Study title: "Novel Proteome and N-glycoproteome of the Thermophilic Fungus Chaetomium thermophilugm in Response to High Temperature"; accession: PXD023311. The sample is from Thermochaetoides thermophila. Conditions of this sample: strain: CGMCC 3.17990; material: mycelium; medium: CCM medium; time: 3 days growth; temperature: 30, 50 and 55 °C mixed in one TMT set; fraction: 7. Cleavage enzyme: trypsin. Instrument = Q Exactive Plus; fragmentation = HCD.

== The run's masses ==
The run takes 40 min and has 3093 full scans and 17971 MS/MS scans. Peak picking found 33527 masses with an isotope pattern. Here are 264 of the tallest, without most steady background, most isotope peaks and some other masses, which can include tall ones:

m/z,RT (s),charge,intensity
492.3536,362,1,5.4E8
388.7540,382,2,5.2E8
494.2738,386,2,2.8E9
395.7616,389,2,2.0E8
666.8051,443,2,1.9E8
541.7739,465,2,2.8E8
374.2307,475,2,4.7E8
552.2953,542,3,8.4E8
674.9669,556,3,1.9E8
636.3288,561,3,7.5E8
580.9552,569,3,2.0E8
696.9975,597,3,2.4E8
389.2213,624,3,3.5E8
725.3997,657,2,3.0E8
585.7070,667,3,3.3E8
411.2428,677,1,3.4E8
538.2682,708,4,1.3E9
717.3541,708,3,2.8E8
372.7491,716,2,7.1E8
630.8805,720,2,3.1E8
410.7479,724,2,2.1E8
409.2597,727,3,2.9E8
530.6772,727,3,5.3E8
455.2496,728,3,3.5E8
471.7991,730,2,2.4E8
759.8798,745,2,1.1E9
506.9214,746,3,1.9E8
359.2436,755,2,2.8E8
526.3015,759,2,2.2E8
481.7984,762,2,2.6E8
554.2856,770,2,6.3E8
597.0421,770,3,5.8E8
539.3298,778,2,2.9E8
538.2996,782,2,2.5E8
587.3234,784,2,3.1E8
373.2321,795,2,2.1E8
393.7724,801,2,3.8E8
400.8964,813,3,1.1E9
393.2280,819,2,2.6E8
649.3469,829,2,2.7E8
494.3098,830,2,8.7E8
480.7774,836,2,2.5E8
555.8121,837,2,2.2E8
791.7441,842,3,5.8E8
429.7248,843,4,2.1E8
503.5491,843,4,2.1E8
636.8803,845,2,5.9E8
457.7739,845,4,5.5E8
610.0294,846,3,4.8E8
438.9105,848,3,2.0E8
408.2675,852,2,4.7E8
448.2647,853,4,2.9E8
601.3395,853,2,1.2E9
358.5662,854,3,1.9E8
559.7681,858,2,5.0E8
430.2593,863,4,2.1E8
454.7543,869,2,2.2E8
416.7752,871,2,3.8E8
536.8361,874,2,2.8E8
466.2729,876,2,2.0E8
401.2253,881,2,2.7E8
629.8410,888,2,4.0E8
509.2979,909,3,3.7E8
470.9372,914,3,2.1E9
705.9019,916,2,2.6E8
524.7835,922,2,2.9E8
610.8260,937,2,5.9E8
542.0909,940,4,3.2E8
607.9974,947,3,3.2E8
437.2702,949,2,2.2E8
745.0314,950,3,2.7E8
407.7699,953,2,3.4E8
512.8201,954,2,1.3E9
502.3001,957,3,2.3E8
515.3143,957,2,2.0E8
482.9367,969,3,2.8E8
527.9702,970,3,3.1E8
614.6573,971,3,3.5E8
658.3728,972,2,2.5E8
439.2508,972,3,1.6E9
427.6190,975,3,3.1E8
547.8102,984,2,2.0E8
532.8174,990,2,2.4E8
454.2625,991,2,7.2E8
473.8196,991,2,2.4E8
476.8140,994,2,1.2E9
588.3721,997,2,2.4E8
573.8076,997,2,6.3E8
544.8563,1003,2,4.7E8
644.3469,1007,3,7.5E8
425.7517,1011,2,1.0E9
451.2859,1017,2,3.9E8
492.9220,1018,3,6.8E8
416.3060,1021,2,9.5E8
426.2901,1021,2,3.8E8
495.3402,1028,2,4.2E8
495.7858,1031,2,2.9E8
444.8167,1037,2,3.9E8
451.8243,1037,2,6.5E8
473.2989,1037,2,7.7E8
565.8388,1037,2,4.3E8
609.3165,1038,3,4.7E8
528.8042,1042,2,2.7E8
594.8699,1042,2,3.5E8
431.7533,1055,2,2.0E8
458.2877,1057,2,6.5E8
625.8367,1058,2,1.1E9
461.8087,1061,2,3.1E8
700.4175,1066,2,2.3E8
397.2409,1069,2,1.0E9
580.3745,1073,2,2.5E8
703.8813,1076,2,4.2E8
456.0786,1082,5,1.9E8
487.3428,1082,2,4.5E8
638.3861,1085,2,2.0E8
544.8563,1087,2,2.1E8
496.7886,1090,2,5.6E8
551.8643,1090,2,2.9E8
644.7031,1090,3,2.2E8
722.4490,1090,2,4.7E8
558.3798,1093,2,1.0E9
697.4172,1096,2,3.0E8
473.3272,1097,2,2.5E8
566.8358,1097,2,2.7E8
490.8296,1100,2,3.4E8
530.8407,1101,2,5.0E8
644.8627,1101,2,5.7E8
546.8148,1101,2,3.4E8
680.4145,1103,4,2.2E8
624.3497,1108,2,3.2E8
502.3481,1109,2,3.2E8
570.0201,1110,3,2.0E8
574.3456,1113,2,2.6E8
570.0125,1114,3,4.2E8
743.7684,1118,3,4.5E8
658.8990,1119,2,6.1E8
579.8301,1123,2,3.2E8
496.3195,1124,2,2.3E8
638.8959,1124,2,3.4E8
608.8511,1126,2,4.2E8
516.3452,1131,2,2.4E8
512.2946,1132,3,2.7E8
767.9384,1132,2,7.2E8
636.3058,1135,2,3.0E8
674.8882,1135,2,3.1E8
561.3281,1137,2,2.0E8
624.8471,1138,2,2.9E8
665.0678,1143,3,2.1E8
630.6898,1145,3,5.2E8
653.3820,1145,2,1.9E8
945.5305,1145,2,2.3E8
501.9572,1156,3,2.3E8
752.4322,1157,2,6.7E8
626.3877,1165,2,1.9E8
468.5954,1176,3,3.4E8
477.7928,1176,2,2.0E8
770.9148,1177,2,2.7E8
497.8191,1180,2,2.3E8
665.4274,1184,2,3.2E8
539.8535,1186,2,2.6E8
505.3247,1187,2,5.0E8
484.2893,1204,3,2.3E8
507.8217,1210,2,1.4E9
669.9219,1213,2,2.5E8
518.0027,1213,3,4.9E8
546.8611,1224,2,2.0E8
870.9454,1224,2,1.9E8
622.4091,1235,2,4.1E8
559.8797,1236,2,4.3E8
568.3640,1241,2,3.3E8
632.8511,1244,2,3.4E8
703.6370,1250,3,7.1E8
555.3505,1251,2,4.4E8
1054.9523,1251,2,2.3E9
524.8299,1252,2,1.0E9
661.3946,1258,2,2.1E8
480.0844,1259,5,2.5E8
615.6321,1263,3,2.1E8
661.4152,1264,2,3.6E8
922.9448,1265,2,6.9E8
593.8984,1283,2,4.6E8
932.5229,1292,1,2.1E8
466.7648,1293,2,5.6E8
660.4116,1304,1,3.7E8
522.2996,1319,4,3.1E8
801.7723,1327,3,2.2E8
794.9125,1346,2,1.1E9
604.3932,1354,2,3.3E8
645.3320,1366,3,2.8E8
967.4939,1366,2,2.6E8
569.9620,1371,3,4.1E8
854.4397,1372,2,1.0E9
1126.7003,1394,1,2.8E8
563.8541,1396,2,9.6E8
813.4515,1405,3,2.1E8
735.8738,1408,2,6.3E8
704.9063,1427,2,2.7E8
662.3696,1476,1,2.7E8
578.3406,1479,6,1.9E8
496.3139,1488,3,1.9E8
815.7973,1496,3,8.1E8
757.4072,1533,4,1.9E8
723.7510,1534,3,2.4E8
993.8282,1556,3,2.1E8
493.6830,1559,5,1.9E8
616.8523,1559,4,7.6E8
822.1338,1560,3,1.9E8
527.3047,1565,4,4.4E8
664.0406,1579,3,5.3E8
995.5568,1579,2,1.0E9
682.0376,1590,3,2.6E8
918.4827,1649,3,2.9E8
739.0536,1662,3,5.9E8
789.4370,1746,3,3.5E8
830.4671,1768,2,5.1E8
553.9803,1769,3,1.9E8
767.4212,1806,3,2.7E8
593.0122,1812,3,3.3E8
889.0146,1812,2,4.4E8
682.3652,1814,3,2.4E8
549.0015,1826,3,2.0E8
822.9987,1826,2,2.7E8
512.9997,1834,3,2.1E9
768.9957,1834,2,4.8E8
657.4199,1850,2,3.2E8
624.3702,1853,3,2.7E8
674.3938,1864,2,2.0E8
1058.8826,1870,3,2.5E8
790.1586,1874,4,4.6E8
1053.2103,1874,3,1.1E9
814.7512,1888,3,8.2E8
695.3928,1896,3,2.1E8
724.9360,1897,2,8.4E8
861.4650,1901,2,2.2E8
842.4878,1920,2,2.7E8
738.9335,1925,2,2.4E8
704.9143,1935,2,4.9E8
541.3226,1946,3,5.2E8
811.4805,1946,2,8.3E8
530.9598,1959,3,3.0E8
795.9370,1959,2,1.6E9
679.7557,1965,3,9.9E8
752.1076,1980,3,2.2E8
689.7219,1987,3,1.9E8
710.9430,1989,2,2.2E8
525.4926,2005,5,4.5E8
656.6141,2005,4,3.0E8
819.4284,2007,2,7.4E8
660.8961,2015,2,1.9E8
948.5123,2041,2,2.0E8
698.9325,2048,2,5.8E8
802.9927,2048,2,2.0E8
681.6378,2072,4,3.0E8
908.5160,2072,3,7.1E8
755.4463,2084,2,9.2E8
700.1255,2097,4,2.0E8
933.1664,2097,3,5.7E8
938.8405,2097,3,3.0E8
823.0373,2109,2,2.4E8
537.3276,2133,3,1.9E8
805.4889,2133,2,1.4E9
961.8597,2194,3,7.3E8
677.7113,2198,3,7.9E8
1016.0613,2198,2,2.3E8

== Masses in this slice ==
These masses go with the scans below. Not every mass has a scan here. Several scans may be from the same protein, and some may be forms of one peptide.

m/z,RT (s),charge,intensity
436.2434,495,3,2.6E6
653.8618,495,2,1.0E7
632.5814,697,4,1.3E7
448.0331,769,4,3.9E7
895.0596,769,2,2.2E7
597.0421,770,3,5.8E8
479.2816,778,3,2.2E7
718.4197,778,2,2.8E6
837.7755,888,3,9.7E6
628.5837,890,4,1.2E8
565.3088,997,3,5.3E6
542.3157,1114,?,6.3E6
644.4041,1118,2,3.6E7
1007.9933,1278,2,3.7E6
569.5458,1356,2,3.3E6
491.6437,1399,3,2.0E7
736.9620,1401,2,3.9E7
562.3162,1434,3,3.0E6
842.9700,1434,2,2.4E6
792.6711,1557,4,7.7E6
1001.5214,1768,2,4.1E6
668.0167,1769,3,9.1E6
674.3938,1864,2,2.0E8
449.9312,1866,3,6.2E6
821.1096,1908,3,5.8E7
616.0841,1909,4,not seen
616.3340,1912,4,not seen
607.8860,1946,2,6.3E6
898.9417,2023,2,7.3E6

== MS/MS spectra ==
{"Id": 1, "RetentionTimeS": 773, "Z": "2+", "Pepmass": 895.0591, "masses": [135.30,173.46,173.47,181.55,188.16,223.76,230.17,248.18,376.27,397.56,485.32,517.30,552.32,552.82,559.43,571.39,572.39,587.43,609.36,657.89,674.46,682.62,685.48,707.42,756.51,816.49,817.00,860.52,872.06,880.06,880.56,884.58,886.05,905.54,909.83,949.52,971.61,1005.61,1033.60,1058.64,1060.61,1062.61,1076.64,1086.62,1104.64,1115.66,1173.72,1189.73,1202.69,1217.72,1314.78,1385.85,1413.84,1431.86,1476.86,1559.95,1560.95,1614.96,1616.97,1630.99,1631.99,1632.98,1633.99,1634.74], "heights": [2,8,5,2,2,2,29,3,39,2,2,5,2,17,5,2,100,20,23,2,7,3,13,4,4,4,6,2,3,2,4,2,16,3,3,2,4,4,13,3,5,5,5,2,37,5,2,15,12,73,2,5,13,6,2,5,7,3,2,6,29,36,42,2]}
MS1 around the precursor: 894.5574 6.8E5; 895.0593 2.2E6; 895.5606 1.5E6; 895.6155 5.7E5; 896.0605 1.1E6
ID: [TMT6plex]-K[TMT6plex]SGSSQALPVK[TMT6plex]
How sure: confident
Alternatives: nothing close
Protein: SH3b domain-containing protein (CTHT_0004310, G0RZV2, Chaetomium thermophilum)
Fragment ions: 230.17 [whole tag], 376.27 [y1], 517.30 [b6 2+], 552.82 [b7 2+], 559.43 [a1], 572.39 [y3], 587.43 [b1], 609.36 [b8 2+], 657.89 [b9 2+], 674.46 [b2], 685.48 [y4], 707.42 [b10 2+], 756.51 [y5], 884.58 [y6], 886.05 [p-H2O 2+], 905.54 [b5], 971.61 [y7], 1005.61 [a6], 1033.60 [b6], 1058.64 [y8], 1076.64 [a7], 1086.62 [b7-H2O], 1104.64 [b7], 1115.66 [y9], 1189.73 [a8], 1202.69 [y10], 1217.72 [b8], 1314.78 [b9], 1385.85 [a10], 1413.84 [b10]

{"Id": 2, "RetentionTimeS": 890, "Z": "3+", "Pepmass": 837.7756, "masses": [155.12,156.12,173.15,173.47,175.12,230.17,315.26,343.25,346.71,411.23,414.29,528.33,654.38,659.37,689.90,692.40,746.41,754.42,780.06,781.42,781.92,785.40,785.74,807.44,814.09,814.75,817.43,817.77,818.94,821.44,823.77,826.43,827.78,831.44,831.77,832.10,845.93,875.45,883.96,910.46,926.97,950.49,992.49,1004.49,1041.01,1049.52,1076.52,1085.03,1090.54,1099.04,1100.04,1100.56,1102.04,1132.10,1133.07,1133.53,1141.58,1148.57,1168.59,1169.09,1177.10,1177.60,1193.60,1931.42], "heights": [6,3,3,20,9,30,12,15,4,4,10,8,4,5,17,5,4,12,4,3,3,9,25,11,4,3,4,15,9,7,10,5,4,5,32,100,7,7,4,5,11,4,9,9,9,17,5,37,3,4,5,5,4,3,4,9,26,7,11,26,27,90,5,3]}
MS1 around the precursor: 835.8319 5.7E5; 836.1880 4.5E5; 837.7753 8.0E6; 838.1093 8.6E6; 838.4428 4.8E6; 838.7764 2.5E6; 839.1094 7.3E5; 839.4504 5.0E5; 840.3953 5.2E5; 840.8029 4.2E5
ID: [TMT6plex]-LANMSEEEAK[TMT6plex]EEC[Carbamidomethyl]K[TMT6plex]R
How sure: confident
Alternatives: nothing close
Protein: Obg-like ATPase 1 (CTHT_0053310, G0SDX2, Chaetomium thermophilum)
Fragment ions: 175.12 [y1], 230.17 [whole tag], 315.26 [a1], 343.25 [b1], 346.71 [y3 2+], 411.23 [y4 2+], 414.29 [b2], 528.33 [b3], 654.38 [y6 2+], 659.37 [b4], 689.90 [y7 2+], 692.40 [y3], 746.41 [b5], 754.42 [y8 2+], 781.42 [b10 2+], 781.92 [b10 2+ 13C], 818.94 [y9 2+], 821.44 [y4], 831.77 [p-H2O 3+], 832.10 [p-NH3 3+], 845.93 [b11 2+], 875.45 [b6], 910.46 [b12 2+], 926.97 [y11 2+], 950.49 [y5], 992.49 [y12 2+], 1004.49 [b7], 1041.01 [y13-NH3 2+], 1049.52 [y13 2+], 1076.52 [y14-NH3 2+], 1085.03 [y14 2+], 1133.53 [b8]

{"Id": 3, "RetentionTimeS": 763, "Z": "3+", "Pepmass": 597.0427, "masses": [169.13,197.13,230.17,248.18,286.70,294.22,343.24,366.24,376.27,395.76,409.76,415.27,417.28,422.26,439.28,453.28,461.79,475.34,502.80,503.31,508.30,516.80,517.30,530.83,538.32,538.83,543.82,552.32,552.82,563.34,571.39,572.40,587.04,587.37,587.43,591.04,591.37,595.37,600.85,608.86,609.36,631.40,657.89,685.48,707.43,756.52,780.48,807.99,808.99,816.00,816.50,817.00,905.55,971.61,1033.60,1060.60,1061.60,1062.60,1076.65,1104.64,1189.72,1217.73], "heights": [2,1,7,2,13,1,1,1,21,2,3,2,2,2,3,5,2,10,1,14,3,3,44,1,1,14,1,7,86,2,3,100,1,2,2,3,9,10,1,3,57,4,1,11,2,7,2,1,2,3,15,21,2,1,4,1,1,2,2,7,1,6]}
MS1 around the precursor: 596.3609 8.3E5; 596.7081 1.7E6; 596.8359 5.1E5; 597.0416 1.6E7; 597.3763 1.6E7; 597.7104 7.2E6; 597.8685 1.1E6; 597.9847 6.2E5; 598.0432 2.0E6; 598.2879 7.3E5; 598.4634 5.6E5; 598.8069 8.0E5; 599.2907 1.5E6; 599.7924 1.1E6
The same neutral mass as scan 1, at another charge and at about the same time. Shared peaks include scan 1's b8 2+, b9 2+, b10 2+, y1, y3, y4, y5 and y7.
ID: [TMT6plex]-K[TMT6plex]SGSSQALPVK[TMT6plex]
How sure: confident
Alternatives: nothing close
Protein: SH3b domain-containing protein (CTHT_0004310, G0RZV2, Chaetomium thermophilum)
Fragment ions: 169.13 [internal-PV-CO], 197.13 [internal-PV], 230.17 [whole tag], 286.70 [y3 2+], 294.22 [b1 2+], 343.24 [y4 2+], 366.24 [b3 2+], 376.27 [y1], 409.76 [b4 2+], 453.28 [b5 2+], 475.34 [y2], 508.30 [b6-H2O 2+], 517.30 [b6 2+], 543.82 [b7-H2O 2+], 552.82 [b7 2+], 572.40 [y3], 587.43 [b1], 591.04 [p-H2O 3+], 591.37 [p-NH3 3+], 600.85 [b8-NH3 2+], 609.36 [b8 2+], 657.89 [b9 2+], 685.48 [y4], 707.43 [b10 2+], 756.52 [y5], 905.55 [b5], 971.61 [y7], 1033.60 [b6], 1076.65 [a7], 1104.64 [b7], 1189.72 [a8], 1217.73 [b8]

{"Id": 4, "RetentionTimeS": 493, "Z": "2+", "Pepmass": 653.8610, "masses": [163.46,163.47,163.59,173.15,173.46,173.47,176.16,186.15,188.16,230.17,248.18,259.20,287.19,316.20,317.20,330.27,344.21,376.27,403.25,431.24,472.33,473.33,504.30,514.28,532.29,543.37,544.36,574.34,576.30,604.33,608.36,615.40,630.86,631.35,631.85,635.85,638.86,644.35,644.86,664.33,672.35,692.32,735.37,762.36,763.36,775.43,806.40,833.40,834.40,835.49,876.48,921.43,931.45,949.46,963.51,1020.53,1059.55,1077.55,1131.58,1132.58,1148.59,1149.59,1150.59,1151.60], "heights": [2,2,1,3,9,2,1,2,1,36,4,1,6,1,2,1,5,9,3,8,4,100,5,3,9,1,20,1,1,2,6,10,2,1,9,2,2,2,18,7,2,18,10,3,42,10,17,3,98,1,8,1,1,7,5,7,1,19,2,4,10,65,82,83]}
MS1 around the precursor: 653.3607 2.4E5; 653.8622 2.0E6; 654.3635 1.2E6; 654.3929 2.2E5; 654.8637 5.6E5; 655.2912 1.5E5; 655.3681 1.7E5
ID: [TMT6plex]-GGSTC[Carbamidomethyl]AAPK[TMT6plex]
How sure: confident
Alternatives: nothing close
Protein: SH3b domain-containing protein (CTHT_0004310, G0RZV2, Chaetomium thermophilum)
Fragment ions: 230.17 [whole tag], 259.20 [a1], 287.19 [b1], 344.21 [b2], 376.27 [y1], 403.25 [a3], 431.24 [b3], 473.33 [y2], 504.30 [a4], 514.28 [b4-H2O], 532.29 [b4], 544.36 [y3], 615.40 [y4], 644.86 [p-H2O 2+], 664.33 [a5], 692.32 [b5], 735.37 [a6], 763.36 [b6], 775.43 [y5], 806.40 [a7], 834.40 [b7], 876.48 [y6], 931.45 [b8], 963.51 [y7], 1020.53 [y8]

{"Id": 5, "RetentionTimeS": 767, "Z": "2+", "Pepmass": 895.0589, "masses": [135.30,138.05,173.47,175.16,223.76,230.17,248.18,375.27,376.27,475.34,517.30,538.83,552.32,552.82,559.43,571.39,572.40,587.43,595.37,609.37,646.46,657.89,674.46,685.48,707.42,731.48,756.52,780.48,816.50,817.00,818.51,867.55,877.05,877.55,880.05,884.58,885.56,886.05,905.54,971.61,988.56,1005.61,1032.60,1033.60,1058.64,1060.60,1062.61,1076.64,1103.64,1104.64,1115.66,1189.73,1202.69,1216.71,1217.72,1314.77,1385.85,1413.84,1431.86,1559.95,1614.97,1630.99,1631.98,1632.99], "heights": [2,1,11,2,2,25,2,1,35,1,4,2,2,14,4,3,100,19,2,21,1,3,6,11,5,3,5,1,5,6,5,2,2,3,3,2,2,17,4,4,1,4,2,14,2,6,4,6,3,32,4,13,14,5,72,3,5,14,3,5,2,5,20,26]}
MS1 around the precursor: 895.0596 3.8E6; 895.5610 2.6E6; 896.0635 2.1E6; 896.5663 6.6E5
The same precursor as scan 1 and at about the same time. Recurring here: scan 1's y3, y4, y5, y6, y7, y8, y9 and y10.
ID: [TMT6plex]-K[TMT6plex]SGSSQALPVK[TMT6plex]
How sure: confident
Alternatives: nothing close
Protein: SH3b domain-containing protein (CTHT_0004310, G0RZV2, Chaetomium thermophilum)
Fragment ions: 230.17 [whole tag], 376.27 [y1], 475.34 [y2], 517.30 [b6 2+], 552.82 [b7 2+], 559.43 [a1], 572.40 [y3], 587.43 [b1], 609.37 [b8 2+], 646.46 [a2], 657.89 [b9 2+], 674.46 [b2], 685.48 [y4], 707.42 [b10 2+], 731.48 [b3], 756.52 [y5], 818.51 [b4], 867.55 [y6-NH3], 877.55 [a5], 884.58 [y6], 886.05 [p-H2O 2+], 905.54 [b5], 971.61 [y7], 1005.61 [a6], 1033.60 [b6], 1058.64 [y8], 1076.64 [a7], 1104.64 [b7], 1115.66 [y9], 1189.73 [a8], 1202.69 [y10], 1217.72 [b8], 1314.77 [b9], 1385.85 [a10], 1413.84 [b10]

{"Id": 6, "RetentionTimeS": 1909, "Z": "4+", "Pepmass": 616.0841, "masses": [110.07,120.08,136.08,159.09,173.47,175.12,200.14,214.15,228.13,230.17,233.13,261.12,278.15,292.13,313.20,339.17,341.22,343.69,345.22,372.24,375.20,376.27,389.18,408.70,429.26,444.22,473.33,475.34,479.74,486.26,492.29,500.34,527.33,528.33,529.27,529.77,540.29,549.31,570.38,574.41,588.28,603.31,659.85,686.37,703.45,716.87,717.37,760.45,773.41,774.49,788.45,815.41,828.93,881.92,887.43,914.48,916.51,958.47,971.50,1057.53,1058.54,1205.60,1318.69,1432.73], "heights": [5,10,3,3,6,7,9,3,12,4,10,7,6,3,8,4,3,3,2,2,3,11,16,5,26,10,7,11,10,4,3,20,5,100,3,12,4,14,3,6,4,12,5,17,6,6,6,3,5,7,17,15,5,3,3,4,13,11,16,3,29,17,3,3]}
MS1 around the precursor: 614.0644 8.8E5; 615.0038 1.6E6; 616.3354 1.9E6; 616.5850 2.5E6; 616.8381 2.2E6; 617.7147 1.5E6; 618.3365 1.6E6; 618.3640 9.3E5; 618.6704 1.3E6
ID: [TMT6plex]-AAGVPYQINLFSGVEHGFAVR
How sure: confident
Alternatives: nothing close
Protein: Putative cytoplasm protein (CTHT_0039900, G0S8P8, Chaetomium thermophilum)
Fragment ions: 110.07 [imm. H], 120.08 [imm. F], 136.08 [imm. Y], 175.12 [y1], 200.14 [internal-IN-CO], 228.13 [internal-IN], 230.17 [whole tag], 233.13 [internal-PY-CO], 261.12 [internal-PY], 292.13 [internal-YQ], 341.22 [internal-INL], 343.69 [y6 2+], 345.22 [y3], 372.24 [b2], 375.20 [internal-NLF], 389.18 [internal-PYQ], 429.26 [b3], 486.26 [y9 2+], 492.29 [y4], 500.34 [a4], 528.33 [b4], 529.77 [y10 2+], 549.31 [y5], 603.31 [y11 2+], 659.85 [y12 2+], 686.37 [y6], 716.87 [y13 2+], 717.37 [y13 2+ 13C], 760.45 [a6], 773.41 [y14 2+], 788.45 [b6], 815.41 [y7], 828.93 [y15-NH3 2+], 914.48 [y8], 916.51 [b7], 971.50 [y9], 1058.54 [y10], 1205.60 [y11], 1318.69 [y12], 1432.73 [y13]

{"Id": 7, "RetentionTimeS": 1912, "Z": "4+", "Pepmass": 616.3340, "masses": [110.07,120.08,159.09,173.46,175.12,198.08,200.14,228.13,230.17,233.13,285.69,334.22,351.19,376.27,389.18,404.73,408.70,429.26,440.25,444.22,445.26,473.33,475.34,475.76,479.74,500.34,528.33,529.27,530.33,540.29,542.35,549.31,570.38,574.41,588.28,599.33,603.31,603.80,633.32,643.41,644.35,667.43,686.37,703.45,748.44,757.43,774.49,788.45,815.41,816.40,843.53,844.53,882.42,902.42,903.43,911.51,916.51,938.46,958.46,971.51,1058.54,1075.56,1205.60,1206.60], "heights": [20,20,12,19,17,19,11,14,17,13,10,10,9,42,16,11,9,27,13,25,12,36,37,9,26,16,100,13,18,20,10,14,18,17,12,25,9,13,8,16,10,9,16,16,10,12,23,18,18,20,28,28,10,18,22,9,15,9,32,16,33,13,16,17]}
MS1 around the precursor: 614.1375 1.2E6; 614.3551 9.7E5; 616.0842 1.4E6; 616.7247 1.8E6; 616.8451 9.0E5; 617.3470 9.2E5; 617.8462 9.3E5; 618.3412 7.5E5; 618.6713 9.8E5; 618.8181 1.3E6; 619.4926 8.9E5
ID: [TMT6plex]-AAGVPYQINLFSGVEHGFAVR picked at isotope +1
How sure: confident
Alternatives: nothing close
Protein: Putative cytoplasm protein (CTHT_0039900, G0S8P8, Chaetomium thermophilum)
Fragment ions: 110.07 [imm. H], 120.08 [imm. F], 175.12 [y1], 228.13 [internal-AGV], 230.17 [whole tag], 389.18 [internal-PYQ], 429.26 [b3], 500.34 [a4], 528.33 [b4], 549.31 [y5], 603.31 [y11 2+], 603.80 [y11 2+ 13C], 686.37 [y6], 788.45 [b6], 815.41 [y7], 916.51 [b7], 971.51 [y9], 1058.54 [y10], 1205.60 [y11], 1206.60 [y11 13C]

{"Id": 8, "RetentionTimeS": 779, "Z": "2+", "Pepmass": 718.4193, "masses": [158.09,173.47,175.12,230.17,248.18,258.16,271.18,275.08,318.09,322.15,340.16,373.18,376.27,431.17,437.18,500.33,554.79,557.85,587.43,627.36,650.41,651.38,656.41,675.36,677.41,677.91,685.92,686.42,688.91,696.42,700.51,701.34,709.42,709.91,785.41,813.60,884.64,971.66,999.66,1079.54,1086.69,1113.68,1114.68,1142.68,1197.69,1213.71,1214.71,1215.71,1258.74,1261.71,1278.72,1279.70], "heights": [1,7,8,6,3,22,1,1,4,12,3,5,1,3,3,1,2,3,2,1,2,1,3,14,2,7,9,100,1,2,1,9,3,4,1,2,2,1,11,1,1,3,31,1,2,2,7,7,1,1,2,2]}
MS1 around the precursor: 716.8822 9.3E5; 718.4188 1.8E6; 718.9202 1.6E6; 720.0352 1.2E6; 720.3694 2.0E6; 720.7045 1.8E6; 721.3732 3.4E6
ID: [TMT6plex]-K[TMT6plex]LLADDM[Oxidation]R
How sure: confident
Alternatives: nothing close
Protein: SH3b domain-containing protein (CTHT_0004310, G0RZV2, Chaetomium thermophilum)
Fragment ions: 158.09 [y1-NH3], 175.12 [y1], 230.17 [whole tag], 258.16 [y2-CH4SO], 322.15 [y2], 373.18 [y3-CH4SO], 437.18 [y3], 500.33 [b5 2+], 557.85 [b6 2+], 587.43 [b1], 686.42 [p-CH4SO 2+], 700.51 [b2], 709.42 [p-H2O 2+], 709.91 [p-NH3 2+], 785.41 [y7-CH4SO], 813.60 [b3], 884.64 [b4], 971.66 [a5], 999.66 [b5], 1086.69 [a6], 1114.68 [b6], 1261.71 [b7]

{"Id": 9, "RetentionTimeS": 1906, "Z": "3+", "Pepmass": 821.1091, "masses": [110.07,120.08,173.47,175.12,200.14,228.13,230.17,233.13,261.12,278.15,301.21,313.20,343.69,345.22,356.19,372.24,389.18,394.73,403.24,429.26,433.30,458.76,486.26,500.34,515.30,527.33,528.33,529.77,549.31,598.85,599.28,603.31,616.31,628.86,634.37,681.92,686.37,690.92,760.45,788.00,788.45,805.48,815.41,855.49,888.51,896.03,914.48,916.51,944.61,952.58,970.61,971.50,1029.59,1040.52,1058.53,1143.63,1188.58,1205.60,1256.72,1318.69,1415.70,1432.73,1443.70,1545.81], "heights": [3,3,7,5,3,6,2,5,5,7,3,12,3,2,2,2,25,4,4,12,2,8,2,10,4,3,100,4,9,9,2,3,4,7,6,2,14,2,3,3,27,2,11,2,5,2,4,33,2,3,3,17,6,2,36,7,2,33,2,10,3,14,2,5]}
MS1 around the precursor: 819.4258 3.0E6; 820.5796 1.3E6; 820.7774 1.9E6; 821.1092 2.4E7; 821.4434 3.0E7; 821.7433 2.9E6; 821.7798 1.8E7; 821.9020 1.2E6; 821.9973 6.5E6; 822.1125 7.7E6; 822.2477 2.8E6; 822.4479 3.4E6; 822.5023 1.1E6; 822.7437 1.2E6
The same neutral mass as scan 6, in a different charge state and at about the same time. Shared peaks include that scan's y9, y9 2+, y10, y10 2+, y11, y11 2+, y12 and y13.
ID: [TMT6plex]-AAGVPYQINLFSGVEHGFAVR
How sure: confident
Alternatives: nothing close
Protein: Putative cytoplasm protein (CTHT_0039900, G0S8P8, Chaetomium thermophilum)
Fragment ions: 110.07 [imm. H], 120.08 [imm. F], 175.12 [y1], 200.14 [internal-IN-CO], 228.13 [internal-IN], 230.17 [whole tag], 233.13 [internal-PY-CO], 261.12 [internal-PY], 301.21 [b1], 343.69 [y6 2+], 345.22 [y3], 356.19 [internal-QIN], 372.24 [b2], 389.18 [internal-PYQ], 429.26 [b3], 486.26 [y9 2+], 500.34 [a4], 528.33 [b4], 529.77 [y10 2+], 549.31 [y5], 603.31 [y11 2+], 616.31 [internal-PYQIN], 686.37 [y6], 760.45 [a6], 788.45 [b6], 815.41 [y7], 888.51 [a7], 914.48 [y8], 916.51 [b7], 971.50 [y9], 1029.59 [b8], 1040.52 [y10-H2O], 1058.53 [y10], 1143.63 [b9], 1188.58 [y11-NH3], 1205.60 [y11], 1256.72 [b10], 1318.69 [y12], 1415.70 [y13-NH3], 1432.73 [y13], 1545.81 [y14]

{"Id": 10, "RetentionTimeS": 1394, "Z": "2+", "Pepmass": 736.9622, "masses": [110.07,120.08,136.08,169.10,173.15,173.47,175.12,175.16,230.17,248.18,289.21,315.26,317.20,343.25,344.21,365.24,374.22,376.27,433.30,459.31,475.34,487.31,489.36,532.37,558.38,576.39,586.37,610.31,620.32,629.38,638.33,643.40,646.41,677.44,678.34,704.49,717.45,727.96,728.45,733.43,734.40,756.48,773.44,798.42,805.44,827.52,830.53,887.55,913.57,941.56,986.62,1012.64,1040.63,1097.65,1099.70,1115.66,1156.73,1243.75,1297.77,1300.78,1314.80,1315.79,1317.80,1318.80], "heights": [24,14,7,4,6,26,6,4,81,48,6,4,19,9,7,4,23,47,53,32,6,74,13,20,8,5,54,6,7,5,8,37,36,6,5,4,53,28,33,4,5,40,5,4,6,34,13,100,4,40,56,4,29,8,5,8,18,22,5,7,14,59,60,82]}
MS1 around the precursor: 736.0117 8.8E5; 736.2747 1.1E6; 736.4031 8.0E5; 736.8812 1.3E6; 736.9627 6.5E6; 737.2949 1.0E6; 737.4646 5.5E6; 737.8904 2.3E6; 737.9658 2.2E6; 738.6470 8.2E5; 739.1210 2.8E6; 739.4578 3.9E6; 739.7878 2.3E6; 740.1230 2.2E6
ID: [TMT6plex]-SGIVGLANVGK[TMT6plex]
How sure: confident
Alternatives: nothing close
Protein: Obg-like ATPase 1 (CTHT_0053310, G0SDX2, Chaetomium thermophilum)
Fragment ions: 230.17 [whole tag], 289.21 [a1], 317.20 [b1], 374.22 [b2], 376.27 [y1], 433.30 [y2], 459.31 [a3], 487.31 [b3], 532.37 [y3], 558.38 [a4], 586.37 [b4], 629.38 [y4-NH3], 643.40 [b5], 646.41 [y4], 717.45 [y5], 727.96 [p-H2O 2+], 728.45 [p-NH3 2+], 756.48 [b6], 827.52 [b7], 830.53 [y6], 887.55 [y7], 913.57 [a8], 941.56 [b8], 986.62 [y8], 1012.64 [a9], 1040.63 [b9], 1097.65 [b10], 1099.70 [y9], 1156.73 [y10]

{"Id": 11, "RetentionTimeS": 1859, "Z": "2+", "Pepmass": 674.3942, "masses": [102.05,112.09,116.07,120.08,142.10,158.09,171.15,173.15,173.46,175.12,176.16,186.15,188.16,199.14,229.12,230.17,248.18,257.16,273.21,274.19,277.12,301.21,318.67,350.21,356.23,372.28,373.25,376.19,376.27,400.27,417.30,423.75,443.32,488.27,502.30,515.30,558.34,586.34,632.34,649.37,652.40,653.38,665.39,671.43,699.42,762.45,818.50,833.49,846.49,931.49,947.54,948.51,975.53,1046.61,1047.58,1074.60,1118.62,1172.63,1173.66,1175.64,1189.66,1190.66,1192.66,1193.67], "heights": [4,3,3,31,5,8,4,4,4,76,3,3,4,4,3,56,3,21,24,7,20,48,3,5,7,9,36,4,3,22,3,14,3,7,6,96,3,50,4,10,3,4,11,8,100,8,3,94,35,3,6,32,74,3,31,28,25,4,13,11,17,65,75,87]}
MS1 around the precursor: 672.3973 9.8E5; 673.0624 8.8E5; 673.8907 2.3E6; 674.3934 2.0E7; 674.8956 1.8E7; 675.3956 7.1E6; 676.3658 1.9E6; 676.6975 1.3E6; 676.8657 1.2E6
ID: [TMT6plex]-AVDAIFEVVR
How sure: confident
Alternatives: nothing close
Protein: Obg-like ATPase 1 (CTHT_0053310, G0SDX2, Chaetomium thermophilum)
Fragment ions: 102.05 [imm. E], 112.09 [imm. R-NH3], 120.08 [imm. F], 158.09 [y1-NH3], 171.15 [internal-VV-CO], 175.12 [y1], 199.14 [internal-VV], 229.12 [internal-EV], 230.17 [whole tag], 257.16 [y2-NH3], 273.21 [a1], 274.19 [y2], 277.12 [internal-FE], 301.21 [b1], 356.23 [y3-NH3], 372.28 [a2], 373.25 [y3], 376.19 [internal-FEV], 400.27 [b2], 502.30 [y4], 515.30 [b3], 558.34 [a4], 586.34 [b4], 632.34 [y5-NH3], 649.37 [y5], 665.39 [p-H2O 2+], 671.43 [a5], 699.42 [b5], 762.45 [y6], 818.50 [a6], 833.49 [y7], 846.49 [b6], 931.49 [y8-NH3], 947.54 [a7], 948.51 [y8], 975.53 [b7], 1046.61 [a8], 1047.58 [y9], 1074.60 [b8]

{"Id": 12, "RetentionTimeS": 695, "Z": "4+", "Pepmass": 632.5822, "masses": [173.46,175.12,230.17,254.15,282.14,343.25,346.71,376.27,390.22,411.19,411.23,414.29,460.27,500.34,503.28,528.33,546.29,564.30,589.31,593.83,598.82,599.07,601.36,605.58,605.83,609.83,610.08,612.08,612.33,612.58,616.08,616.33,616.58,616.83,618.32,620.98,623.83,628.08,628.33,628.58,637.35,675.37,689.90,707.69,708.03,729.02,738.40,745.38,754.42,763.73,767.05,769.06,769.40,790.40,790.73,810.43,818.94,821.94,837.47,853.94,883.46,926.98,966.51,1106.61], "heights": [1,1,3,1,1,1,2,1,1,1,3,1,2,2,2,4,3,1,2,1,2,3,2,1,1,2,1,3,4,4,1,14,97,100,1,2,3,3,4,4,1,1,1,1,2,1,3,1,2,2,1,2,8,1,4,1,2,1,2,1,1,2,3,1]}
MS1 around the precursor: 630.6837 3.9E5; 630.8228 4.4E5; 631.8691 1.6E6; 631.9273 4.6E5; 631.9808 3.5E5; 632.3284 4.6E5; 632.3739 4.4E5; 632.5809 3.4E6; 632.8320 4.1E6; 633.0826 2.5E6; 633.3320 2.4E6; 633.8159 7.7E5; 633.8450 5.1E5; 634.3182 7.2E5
Against scan 2, this peptide measures about 15.99 Da heavier. The peaks in common include that scan's b2, b3, y1, y3 2+, y4 2+, y8 2+, y9 2+ and y11 2+. Shifted by that mass, divided by the ion's charge: that scan's b4 to 675.37, b11 2+ to 853.94.
ID: [TMT6plex]-LANM[Oxidation]SEEEAK[TMT6plex]EEC[Carbamidomethyl]K[TMT6plex]R
How sure: fairly confident
Alternatives: nothing close
Protein: Obg-like ATPase 1 (CTHT_0053310, G0SDX2, Chaetomium thermophilum)
Fragment ions: 175.12 [y1], 230.17 [whole tag], 343.25 [b1], 346.71 [y3 2+], 411.23 [y4 2+], 414.29 [b2], 460.27 [y7 3+], 500.34 [a3], 503.28 [y8 3+], 528.33 [b3], 546.29 [y9 3+], 589.31 [y10 3+], 616.58 [p-CH4SO 4+], 616.83 [p-CH4SO 4+ 13C], 618.32 [y11 3+], 628.08 [p-H2O 4+], 628.33 [p-NH3 4+], 628.58 [p-NH3 4+ 13C], 675.37 [b4], 729.02 [y14 3+], 754.42 [y8 2+], 810.43 [y9-NH3 2+], 818.94 [y9 2+], 853.94 [b11 2+], 883.46 [y10 2+], 926.98 [y11 2+]

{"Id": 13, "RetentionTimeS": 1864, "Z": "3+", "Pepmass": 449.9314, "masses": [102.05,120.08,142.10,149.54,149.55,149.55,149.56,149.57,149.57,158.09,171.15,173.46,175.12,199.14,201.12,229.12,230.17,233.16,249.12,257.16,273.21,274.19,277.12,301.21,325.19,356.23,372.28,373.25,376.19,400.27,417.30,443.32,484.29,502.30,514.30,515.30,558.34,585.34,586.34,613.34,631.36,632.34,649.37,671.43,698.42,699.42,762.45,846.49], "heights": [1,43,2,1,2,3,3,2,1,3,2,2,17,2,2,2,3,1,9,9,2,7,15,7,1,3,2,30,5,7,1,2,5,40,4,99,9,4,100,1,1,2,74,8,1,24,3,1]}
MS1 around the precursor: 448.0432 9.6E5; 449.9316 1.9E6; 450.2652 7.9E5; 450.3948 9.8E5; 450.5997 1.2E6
The same neutral mass as scan 11, at another charge and at about the same time. The peaks in common include scan 11's b5, b6, y1, y2, y3, y4, y5 and y6.
ID: [TMT6plex]-AVDAIFEVVR
How sure: confident
Alternatives: nothing close
Protein: Obg-like ATPase 1 (CTHT_0053310, G0SDX2, Chaetomium thermophilum)
Fragment ions: 102.05 [imm. E], 120.08 [imm. F], 158.09 [y1-NH3], 171.15 [internal-VV-CO], 175.12 [y1], 199.14 [internal-VV], 201.12 [internal-EV-CO], 229.12 [internal-EV], 230.17 [whole tag], 249.12 [internal-FE-CO], 257.16 [y2-NH3], 273.21 [a1], 274.19 [y2], 277.12 [internal-FE], 301.21 [b1], 325.19 [y5 2+], 356.23 [y3-NH3], 372.28 [a2], 373.25 [y3], 376.19 [internal-FEV], 400.27 [b2], 484.29 [y4-H2O], 502.30 [y4], 515.30 [b3], 558.34 [a4], 586.34 [b4], 631.36 [y5-H2O], 632.34 [y5-NH3], 649.37 [y5], 671.43 [a5], 699.42 [b5], 762.45 [y6], 846.49 [b6]

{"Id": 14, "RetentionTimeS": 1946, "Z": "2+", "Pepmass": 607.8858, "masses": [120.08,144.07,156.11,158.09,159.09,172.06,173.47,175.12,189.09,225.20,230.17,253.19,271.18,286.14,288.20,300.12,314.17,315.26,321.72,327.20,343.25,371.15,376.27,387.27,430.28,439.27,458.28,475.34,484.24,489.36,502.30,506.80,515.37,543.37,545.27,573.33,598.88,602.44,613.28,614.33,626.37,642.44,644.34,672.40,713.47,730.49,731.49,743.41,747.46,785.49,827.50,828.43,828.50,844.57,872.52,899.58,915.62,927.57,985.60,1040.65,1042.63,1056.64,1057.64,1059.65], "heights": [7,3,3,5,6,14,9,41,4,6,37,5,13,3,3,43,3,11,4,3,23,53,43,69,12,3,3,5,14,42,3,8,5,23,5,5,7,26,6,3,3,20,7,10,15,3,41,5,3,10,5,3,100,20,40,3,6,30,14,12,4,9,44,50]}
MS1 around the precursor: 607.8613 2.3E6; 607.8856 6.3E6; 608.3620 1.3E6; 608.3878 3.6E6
ID: [TMT6plex]-LSIVADVLR
How sure: confident
Alternatives: nothing close
Protein: J domain-containing protein (CTHT_0059260, G0SD80, Chaetomium thermophilum)
Fragment ions: 158.09 [y1-NH3], 175.12 [y1], 230.17 [whole tag], 271.18 [y2-NH3], 286.14 [internal-VAD], 288.20 [y2], 315.26 [a1], 343.25 [b1], 387.27 [y3], 430.28 [b2], 502.30 [y4], 515.37 [a3], 543.37 [b3], 573.33 [y5], 598.88 [p-H2O 2+], 642.44 [b4], 672.40 [y6], 713.47 [b5], 785.49 [y7], 828.50 [b6], 872.52 [y8], 899.58 [a7], 927.57 [b7], 1040.65 [b8]

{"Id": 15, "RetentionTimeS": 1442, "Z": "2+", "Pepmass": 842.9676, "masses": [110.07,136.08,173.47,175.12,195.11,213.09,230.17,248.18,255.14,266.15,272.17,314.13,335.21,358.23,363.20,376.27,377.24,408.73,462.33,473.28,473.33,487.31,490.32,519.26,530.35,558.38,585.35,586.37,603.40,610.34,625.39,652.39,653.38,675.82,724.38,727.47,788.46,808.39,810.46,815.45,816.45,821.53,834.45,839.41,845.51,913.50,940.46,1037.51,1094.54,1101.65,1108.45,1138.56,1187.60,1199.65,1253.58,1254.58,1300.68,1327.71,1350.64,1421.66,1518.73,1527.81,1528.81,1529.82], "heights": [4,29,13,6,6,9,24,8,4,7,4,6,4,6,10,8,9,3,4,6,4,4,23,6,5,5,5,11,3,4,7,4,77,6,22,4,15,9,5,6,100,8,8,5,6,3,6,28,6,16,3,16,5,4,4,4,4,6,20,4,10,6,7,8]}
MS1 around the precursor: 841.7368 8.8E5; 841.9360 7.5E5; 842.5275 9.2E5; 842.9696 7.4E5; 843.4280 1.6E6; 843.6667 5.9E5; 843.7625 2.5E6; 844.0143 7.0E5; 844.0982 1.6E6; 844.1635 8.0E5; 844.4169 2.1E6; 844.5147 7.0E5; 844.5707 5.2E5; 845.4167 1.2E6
ID: [TMT6plex]-QQGMNISAQLLPR
How sure: fairly confident
Alternatives: nothing close
Protein: Large ribosomal subunit protein mL53 (CTHT_0054280, G0SBP2, Chaetomium thermophilum)
Fragment ions: 175.12 [y1], 230.17 [whole tag], 255.14 [y2-NH3], 272.17 [y2], 358.23 [b1], 834.45 [p-NH3 2+], 1187.60 [b9], 1199.65 [y11], 1300.68 [b10], 1327.71 [y12]
Likely co-fragmented peptide: [TMT6plex]-FLYYPPPAPDTPTDNHANIR, 3+, precursor 843.43. Ions: 473.28 [y4], 490.32 [b2], 610.34 [y5], 653.38 [b3], 724.38 [y6], 816.45 [b4], 839.41 [y7], 913.50 [b5], 940.46 [y8], 1037.51 [y9], 1138.56 [y10], 1253.58 [y11], 1350.64 [y12], 1421.66 [y13], 1518.73 [y14]

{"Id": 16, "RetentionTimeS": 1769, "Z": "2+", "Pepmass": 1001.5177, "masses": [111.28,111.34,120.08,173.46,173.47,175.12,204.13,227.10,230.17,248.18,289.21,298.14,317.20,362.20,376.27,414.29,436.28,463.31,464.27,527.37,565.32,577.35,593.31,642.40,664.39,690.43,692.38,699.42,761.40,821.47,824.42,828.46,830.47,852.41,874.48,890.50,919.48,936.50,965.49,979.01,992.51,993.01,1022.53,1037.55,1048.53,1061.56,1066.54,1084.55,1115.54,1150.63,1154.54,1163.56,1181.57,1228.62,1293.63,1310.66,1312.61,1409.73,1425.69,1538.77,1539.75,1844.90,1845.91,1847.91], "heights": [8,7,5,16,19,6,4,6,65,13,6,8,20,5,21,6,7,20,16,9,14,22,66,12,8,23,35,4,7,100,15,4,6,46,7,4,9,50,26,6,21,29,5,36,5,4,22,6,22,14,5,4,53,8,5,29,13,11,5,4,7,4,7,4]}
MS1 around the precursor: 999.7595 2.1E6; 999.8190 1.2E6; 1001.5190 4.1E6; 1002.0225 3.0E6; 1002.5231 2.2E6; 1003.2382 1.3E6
ID: [TMT6plex]-SFEVC[Carbamidomethyl]ITN[Deamidated]MLNSK[TMT6plex]
How sure: confident
Alternatives: nothing close
Protein: SH3b domain-containing protein (CTHT_0004310, G0RZV2, Chaetomium thermophilum)
Fragment ions: 120.08 [imm. F], 230.17 [whole tag], 289.21 [a1], 317.20 [b1], 376.27 [y1], 436.28 [a2], 463.31 [y2], 464.27 [b2], 565.32 [a3], 577.35 [y3], 593.31 [b3], 664.39 [a4], 690.43 [y4], 692.38 [b4], 821.47 [y5], 824.42 [a5], 852.41 [b5], 919.48 [y6-NH3], 936.50 [y6], 965.49 [b6], 992.51 [p-H2O 2+], 993.01 [p-NH3 2+], 1037.55 [y7], 1048.53 [b7-H2O], 1066.54 [b7], 1150.63 [y8], 1163.56 [b8-H2O], 1181.57 [b8], 1293.63 [y9-NH3], 1310.66 [y9], 1312.61 [b9], 1409.73 [y10], 1425.69 [b10], 1538.77 [y11]

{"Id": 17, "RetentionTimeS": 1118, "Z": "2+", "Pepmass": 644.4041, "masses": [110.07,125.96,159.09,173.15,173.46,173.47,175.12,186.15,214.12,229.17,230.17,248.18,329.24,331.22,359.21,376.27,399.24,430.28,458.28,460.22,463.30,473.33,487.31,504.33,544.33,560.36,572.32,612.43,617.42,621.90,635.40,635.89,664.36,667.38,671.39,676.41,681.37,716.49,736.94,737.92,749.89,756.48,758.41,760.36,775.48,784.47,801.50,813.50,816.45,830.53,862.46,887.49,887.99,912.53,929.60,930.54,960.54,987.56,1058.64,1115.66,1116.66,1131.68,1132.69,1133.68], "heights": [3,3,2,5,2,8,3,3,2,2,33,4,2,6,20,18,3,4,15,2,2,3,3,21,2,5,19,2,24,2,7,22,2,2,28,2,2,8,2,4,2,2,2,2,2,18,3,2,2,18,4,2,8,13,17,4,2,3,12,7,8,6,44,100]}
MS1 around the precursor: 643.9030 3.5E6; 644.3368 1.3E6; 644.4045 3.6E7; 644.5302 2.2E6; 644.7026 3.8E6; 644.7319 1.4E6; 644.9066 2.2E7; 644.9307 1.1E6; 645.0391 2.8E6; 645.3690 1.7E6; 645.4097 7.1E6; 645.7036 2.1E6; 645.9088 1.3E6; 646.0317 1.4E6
ID: [TMT6plex]-EVNVLQK[TMT6plex]
How sure: confident
Alternatives: nothing close
Protein: Tyrosinase copper-binding domain-containing protein (CTHT_0047000, G0S9S6, Chaetomium thermophilum)
Fragment ions: 214.12 [internal-VN], 230.17 [whole tag], 331.22 [a1], 359.21 [b1], 376.27 [y1], 430.28 [a2], 458.28 [b2], 487.31 [y2-NH3], 504.33 [y2], 544.33 [a3], 572.32 [b3], 617.42 [y3], 635.40 [p-H2O 2+], 635.89 [p-NH3 2+], 671.39 [b4], 716.49 [y4], 756.48 [a5], 784.47 [b5], 813.50 [y5-NH3], 830.53 [y5], 912.53 [b6], 929.60 [y6]

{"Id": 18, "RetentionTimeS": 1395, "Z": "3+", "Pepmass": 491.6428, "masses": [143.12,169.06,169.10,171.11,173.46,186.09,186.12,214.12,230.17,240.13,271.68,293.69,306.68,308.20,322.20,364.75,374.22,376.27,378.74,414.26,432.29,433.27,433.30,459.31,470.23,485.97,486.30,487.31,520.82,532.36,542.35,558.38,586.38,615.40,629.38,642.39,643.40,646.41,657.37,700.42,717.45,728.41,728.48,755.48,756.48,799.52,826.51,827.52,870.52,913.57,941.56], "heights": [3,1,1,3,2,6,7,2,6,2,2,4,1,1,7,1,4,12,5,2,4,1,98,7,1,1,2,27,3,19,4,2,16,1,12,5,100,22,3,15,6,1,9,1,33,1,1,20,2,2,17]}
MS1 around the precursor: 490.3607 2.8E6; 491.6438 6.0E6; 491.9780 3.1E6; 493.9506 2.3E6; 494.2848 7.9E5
The same neutral mass as scan 10, in a different charge state and at about the same time. The peaks in common include that scan's b6, b7, b8, y1, y2, y3, y4 and y5.
ID: [TMT6plex]-SGIVGLANVGK[TMT6plex]
How sure: confident
Alternatives: nothing close
Protein: Obg-like ATPase 1 (CTHT_0053310, G0SDX2, Chaetomium thermophilum)
Fragment ions: 143.12 [internal-GI-CO], 171.11 [internal-GI], 186.09 [internal-AN], 186.12 [internal-NV-CO], 214.12 [internal-NV], 230.17 [whole tag], 374.22 [b2], 376.27 [y1], 433.30 [y2], 459.31 [a3], 485.97 [p-NH3 3+], 486.30 [p-NH3 3+ 13C], 487.31 [b3], 532.36 [y3], 558.38 [a4], 586.38 [b4], 615.40 [a5], 629.38 [y4-NH3], 643.40 [b5], 646.41 [y4], 700.42 [y5-NH3], 717.45 [y5], 728.48 [a6], 756.48 [b6], 799.52 [a7], 827.52 [b7], 870.52 [y7-NH3], 913.57 [a8], 941.56 [b8]

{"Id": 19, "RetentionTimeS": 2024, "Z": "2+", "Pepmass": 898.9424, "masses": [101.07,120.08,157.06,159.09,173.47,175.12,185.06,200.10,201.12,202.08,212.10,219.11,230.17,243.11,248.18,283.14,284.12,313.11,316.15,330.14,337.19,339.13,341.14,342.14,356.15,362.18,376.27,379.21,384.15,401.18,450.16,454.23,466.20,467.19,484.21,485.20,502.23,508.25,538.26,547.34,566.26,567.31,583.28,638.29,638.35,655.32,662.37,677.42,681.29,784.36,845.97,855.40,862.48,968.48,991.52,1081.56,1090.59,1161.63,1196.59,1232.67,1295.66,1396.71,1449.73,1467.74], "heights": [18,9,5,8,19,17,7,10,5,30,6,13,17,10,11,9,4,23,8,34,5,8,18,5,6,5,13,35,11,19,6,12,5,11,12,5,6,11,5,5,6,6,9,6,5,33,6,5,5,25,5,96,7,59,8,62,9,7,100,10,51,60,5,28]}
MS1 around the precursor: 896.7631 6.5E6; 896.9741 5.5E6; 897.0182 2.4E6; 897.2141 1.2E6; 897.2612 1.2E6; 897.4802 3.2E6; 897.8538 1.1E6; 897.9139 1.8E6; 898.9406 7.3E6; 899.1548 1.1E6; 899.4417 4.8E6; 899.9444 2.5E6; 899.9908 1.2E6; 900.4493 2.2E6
ID: SNQATVDLIAEFEGFR
How sure: confident
Alternatives: nothing close
Protein: SH3b domain-containing protein (CTHT_0004310, G0RZV2, Chaetomium thermophilum)
Fragment ions: 101.07 [imm. Q], 120.08 [imm. F], 175.12 [y1], 185.06 [b2-NH3], 200.10 [internal-QA], 201.12 [internal-TV], 202.08 [b2], 243.11 [internal-NQ], 313.11 [b3-NH3], 316.15 [internal-TVD], 330.14 [b3], 362.18 [y3-NH3], 379.21 [y3], 384.15 [b4-NH3], 401.18 [b4], 484.21 [b5-H2O], 485.20 [b5-NH3], 502.23 [b5], 508.25 [y4], 583.28 [b6-H2O], 638.29 [y5-NH3], 655.32 [y5], 784.36 [y6], 855.40 [y7], 968.48 [y8], 1081.56 [y9], 1196.59 [y10], 1295.66 [y11], 1396.71 [y12], 1449.73 [y13-H2O], 1467.74 [y13]

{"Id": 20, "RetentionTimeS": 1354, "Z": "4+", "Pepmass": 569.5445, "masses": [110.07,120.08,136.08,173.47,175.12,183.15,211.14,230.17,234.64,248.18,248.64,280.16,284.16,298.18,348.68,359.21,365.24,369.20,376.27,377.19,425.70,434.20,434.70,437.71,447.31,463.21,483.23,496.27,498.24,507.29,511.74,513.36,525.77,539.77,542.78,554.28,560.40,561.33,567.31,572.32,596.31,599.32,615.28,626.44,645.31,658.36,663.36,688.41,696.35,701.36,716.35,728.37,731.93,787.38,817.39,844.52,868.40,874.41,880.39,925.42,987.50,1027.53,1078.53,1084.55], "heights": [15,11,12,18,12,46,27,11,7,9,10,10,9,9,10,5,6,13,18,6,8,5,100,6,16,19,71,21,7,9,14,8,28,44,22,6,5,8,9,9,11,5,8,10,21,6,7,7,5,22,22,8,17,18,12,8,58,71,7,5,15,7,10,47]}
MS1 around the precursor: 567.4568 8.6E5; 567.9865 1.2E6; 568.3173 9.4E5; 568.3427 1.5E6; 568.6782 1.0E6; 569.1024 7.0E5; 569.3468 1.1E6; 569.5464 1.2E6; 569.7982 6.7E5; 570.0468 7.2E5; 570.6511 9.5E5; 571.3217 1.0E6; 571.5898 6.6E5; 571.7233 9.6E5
ID: [TMT6plex]-EHAEGDPIIPISAAFEH[Carbamidomethyl]R
How sure: leaning
Alternatives: nothing close
Protein: Obg-like ATPase 1 (CTHT_0053310, G0SDX2, Chaetomium thermophilum), if the peptide is right
Fragment ions: 110.07 [imm. H], 120.08 [imm. F], 175.12 [y1], 183.15 [internal-PI-CO], 211.14 [internal-PI], 230.17 [whole tag], 248.64 [b2 2+], 280.16 [internal-PIS-H2O], 284.16 [b3 2+], 298.18 [internal-PIS], 348.68 [b4 2+], 359.21 [b1], 369.20 [y2], 377.19 [b5 2+], 425.70 [b6-H2O 2+], 434.70 [b6 2+], 437.71 [y7 2+], 483.23 [b7 2+], 496.27 [b2], 498.24 [y3], 539.77 [b8 2+], 542.78 [y9 2+], 567.31 [b3], 596.31 [b9 2+], 599.32 [y10 2+], 645.31 [y4], 696.35 [b4], 716.35 [y5], 787.38 [y6], 868.40 [b6], 874.41 [y7], 987.50 [y8], 1078.53 [b8], 1084.55 [y9]

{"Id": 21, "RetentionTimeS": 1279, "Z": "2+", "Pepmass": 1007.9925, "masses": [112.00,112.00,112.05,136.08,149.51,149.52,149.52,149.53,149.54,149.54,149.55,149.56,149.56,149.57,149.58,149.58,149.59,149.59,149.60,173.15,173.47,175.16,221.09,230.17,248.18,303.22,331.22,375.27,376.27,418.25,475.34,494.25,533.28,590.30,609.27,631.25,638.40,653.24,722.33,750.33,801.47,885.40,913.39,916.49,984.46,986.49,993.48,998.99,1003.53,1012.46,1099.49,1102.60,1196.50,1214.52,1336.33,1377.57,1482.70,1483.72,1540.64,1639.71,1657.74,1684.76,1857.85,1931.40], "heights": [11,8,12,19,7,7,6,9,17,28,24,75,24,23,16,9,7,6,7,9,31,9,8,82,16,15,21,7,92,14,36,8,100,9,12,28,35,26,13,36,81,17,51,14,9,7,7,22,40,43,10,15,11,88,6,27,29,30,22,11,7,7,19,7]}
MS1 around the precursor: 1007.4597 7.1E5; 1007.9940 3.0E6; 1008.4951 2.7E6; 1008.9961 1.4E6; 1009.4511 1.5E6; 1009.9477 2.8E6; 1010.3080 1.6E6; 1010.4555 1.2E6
ID: [TMT6plex]-TSDGC[Carbamidomethyl]YVSDYYVK[TMT6plex]
How sure: confident
Alternatives: nothing close
Protein: SH3b domain-containing protein (CTHT_0004310, G0RZV2, Chaetomium thermophilum)
Fragment ions: 136.08 [imm. Y], 230.17 [whole tag], 303.22 [a1], 331.22 [b1], 376.27 [y1], 418.25 [b2], 475.34 [y2], 533.28 [b3], 590.30 [b4], 638.40 [y3], 722.33 [a5], 750.33 [b5], 801.47 [y4], 885.40 [a6], 913.39 [b6], 916.49 [y5], 984.46 [a7], 986.49 [y6-NH3], 998.99 [p-H2O 2+], 1003.53 [y6], 1012.46 [b7], 1099.49 [b8], 1102.60 [y7], 1196.50 [b9-H2O], 1214.52 [b9], 1377.57 [b10], 1482.70 [y10], 1483.72 [y10 13C], 1540.64 [b11], 1639.71 [b12], 1684.76 [y12]

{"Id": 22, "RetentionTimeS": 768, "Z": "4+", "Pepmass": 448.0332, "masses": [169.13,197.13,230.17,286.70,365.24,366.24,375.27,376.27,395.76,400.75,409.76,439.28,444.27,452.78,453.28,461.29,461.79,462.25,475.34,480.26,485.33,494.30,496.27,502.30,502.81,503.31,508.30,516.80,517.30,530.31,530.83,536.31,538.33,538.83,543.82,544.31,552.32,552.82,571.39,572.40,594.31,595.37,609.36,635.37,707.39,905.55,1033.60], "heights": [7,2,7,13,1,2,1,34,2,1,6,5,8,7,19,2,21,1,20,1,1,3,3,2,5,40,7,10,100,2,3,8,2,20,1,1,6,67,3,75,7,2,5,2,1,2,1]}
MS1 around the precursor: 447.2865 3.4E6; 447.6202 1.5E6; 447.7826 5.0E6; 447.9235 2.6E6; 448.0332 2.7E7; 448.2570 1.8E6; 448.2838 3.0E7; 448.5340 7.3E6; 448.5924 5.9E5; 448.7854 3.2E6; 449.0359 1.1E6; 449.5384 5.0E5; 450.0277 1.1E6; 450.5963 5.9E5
The same neutral mass as scan 1, at another charge and at about the same time. Recurring here: that scan's b5, b6, b6 2+, b7 2+, b8 2+, y1 and y3.
ID: [TMT6plex]-K[TMT6plex]SGSSQALPVK[TMT6plex]
How sure: confident
Alternatives: nothing close
Protein: SH3b domain-containing protein (CTHT_0004310, G0RZV2, Chaetomium thermophilum)
Fragment ions: 169.13 [internal-PV-CO], 197.13 [internal-PV], 230.17 [whole tag], 286.70 [y3 2+], 366.24 [b3 2+], 376.27 [y1], 400.75 [b4-H2O 2+], 409.76 [b4 2+], 444.27 [b5-H2O 2+], 453.28 [b5 2+], 475.34 [y2], 508.30 [b6-H2O 2+], 517.30 [b6 2+], 543.82 [b7-H2O 2+], 544.31 [b7-NH3 2+], 552.82 [b7 2+], 572.40 [y3], 609.36 [b8 2+], 905.55 [b5], 1033.60 [b6]

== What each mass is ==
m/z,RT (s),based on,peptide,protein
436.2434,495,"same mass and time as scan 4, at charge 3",[TMT6plex]-GGSTC[Carbamidomethyl]AAPK[TMT6plex],SH3b domain-containing protein (G0RZV2)
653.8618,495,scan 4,[TMT6plex]-GGSTC[Carbamidomethyl]AAPK[TMT6plex],SH3b domain-containing protein (G0RZV2)
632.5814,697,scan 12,[TMT6plex]-LANM[Oxidation]SEEEAK[TMT6plex]EEC[Carbamidomethyl]K[TMT6plex]R,Obg-like ATPase 1 (G0SDX2)
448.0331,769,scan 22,[TMT6plex]-K[TMT6plex]SGSSQALPVK[TMT6plex],SH3b domain-containing protein (G0RZV2)
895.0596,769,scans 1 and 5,[TMT6plex]-K[TMT6plex]SGSSQALPVK[TMT6plex],SH3b domain-containing protein (G0RZV2)
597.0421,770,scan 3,[TMT6plex]-K[TMT6plex]SGSSQALPVK[TMT6plex],SH3b domain-containing protein (G0RZV2)
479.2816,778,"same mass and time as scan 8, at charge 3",[TMT6plex]-K[TMT6plex]LLADDM[Oxidation]R,SH3b domain-containing protein (G0RZV2)
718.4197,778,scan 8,[TMT6plex]-K[TMT6plex]LLADDM[Oxidation]R,SH3b domain-containing protein (G0RZV2)
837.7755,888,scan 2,[TMT6plex]-LANMSEEEAK[TMT6plex]EEC[Carbamidomethyl]K[TMT6plex]R,Obg-like ATPase 1 (G0SDX2)
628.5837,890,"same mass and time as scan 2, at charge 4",[TMT6plex]-LANMSEEEAK[TMT6plex]EEC[Carbamidomethyl]K[TMT6plex]R,Obg-like ATPase 1 (G0SDX2)
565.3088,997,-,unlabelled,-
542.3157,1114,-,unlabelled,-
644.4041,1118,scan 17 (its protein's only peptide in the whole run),[TMT6plex]-EVNVLQK[TMT6plex],Tyrosinase copper-binding domain-containing protein (G0S9S6) (rests on one peptide)
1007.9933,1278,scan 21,[TMT6plex]-TSDGC[Carbamidomethyl]YVSDYYVK[TMT6plex],SH3b domain-containing protein (G0RZV2)
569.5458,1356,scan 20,[TMT6plex]-EHAEGDPIIPISAAFEH[Carbamidomethyl]R (uncertain),"Obg-like ATPase 1 (G0SDX2), if the peptide is right"
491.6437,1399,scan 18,[TMT6plex]-SGIVGLANVGK[TMT6plex],Obg-like ATPase 1 (G0SDX2)
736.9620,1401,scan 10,[TMT6plex]-SGIVGLANVGK[TMT6plex],Obg-like ATPase 1 (G0SDX2)
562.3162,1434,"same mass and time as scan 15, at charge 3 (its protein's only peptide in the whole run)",[TMT6plex]-QQGMNISAQLLPR,Large ribosomal subunit protein mL53 (G0SBP2) (rests on one peptide)
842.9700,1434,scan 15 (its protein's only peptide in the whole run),[TMT6plex]-QQGMNISAQLLPR,Large ribosomal subunit protein mL53 (G0SBP2) (rests on one peptide)
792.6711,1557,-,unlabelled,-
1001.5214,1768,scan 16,[TMT6plex]-SFEVC[Carbamidomethyl]ITN[Deamidated]MLNSK[TMT6plex],SH3b domain-containing protein (G0RZV2)
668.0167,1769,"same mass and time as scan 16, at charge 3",[TMT6plex]-SFEVC[Carbamidomethyl]ITN[Deamidated]MLNSK[TMT6plex],SH3b domain-containing protein (G0RZV2)
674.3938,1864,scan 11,[TMT6plex]-AVDAIFEVVR,Obg-like ATPase 1 (G0SDX2)
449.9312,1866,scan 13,[TMT6plex]-AVDAIFEVVR,Obg-like ATPase 1 (G0SDX2)
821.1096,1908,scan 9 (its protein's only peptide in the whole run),[TMT6plex]-AAGVPYQINLFSGVEHGFAVR,Putative cytoplasm protein (G0S8P8) (rests on one peptide)
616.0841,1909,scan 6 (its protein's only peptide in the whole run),[TMT6plex]-AAGVPYQINLFSGVEHGFAVR,Putative cytoplasm protein (G0S8P8) (rests on one peptide)
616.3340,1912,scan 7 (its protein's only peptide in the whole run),[TMT6plex]-AAGVPYQINLFSGVEHGFAVR picked at isotope +1,Putative cytoplasm protein (G0S8P8) (rests on one peptide)
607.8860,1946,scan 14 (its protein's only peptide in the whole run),[TMT6plex]-LSIVADVLR,J domain-containing protein (G0SD80) (rests on one peptide)
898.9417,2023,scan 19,SNQATVDLIAEFEGFR,SH3b domain-containing protein (G0RZV2)

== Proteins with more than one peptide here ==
- Scans 1, 3, 4, 5, 8, 16, 19, 21 and 22: 6 peptides of SH3b domain-containing protein (CTHT_0004310, G0RZV2, Chaetomium thermophilum). These scans cover residues 68-80, 95-119, 159-179 and 252-262 of its 263 residues.
- Scans 2, 10, 11, 12, 13 and 18: 3 peptides of Obg-like ATPase 1 (CTHT_0053310, G0SDX2, Chaetomium thermophilum). These scans cover residues 161-171, 253-262 and 410-424 of its 594 residues. Scan 20 may belong here too.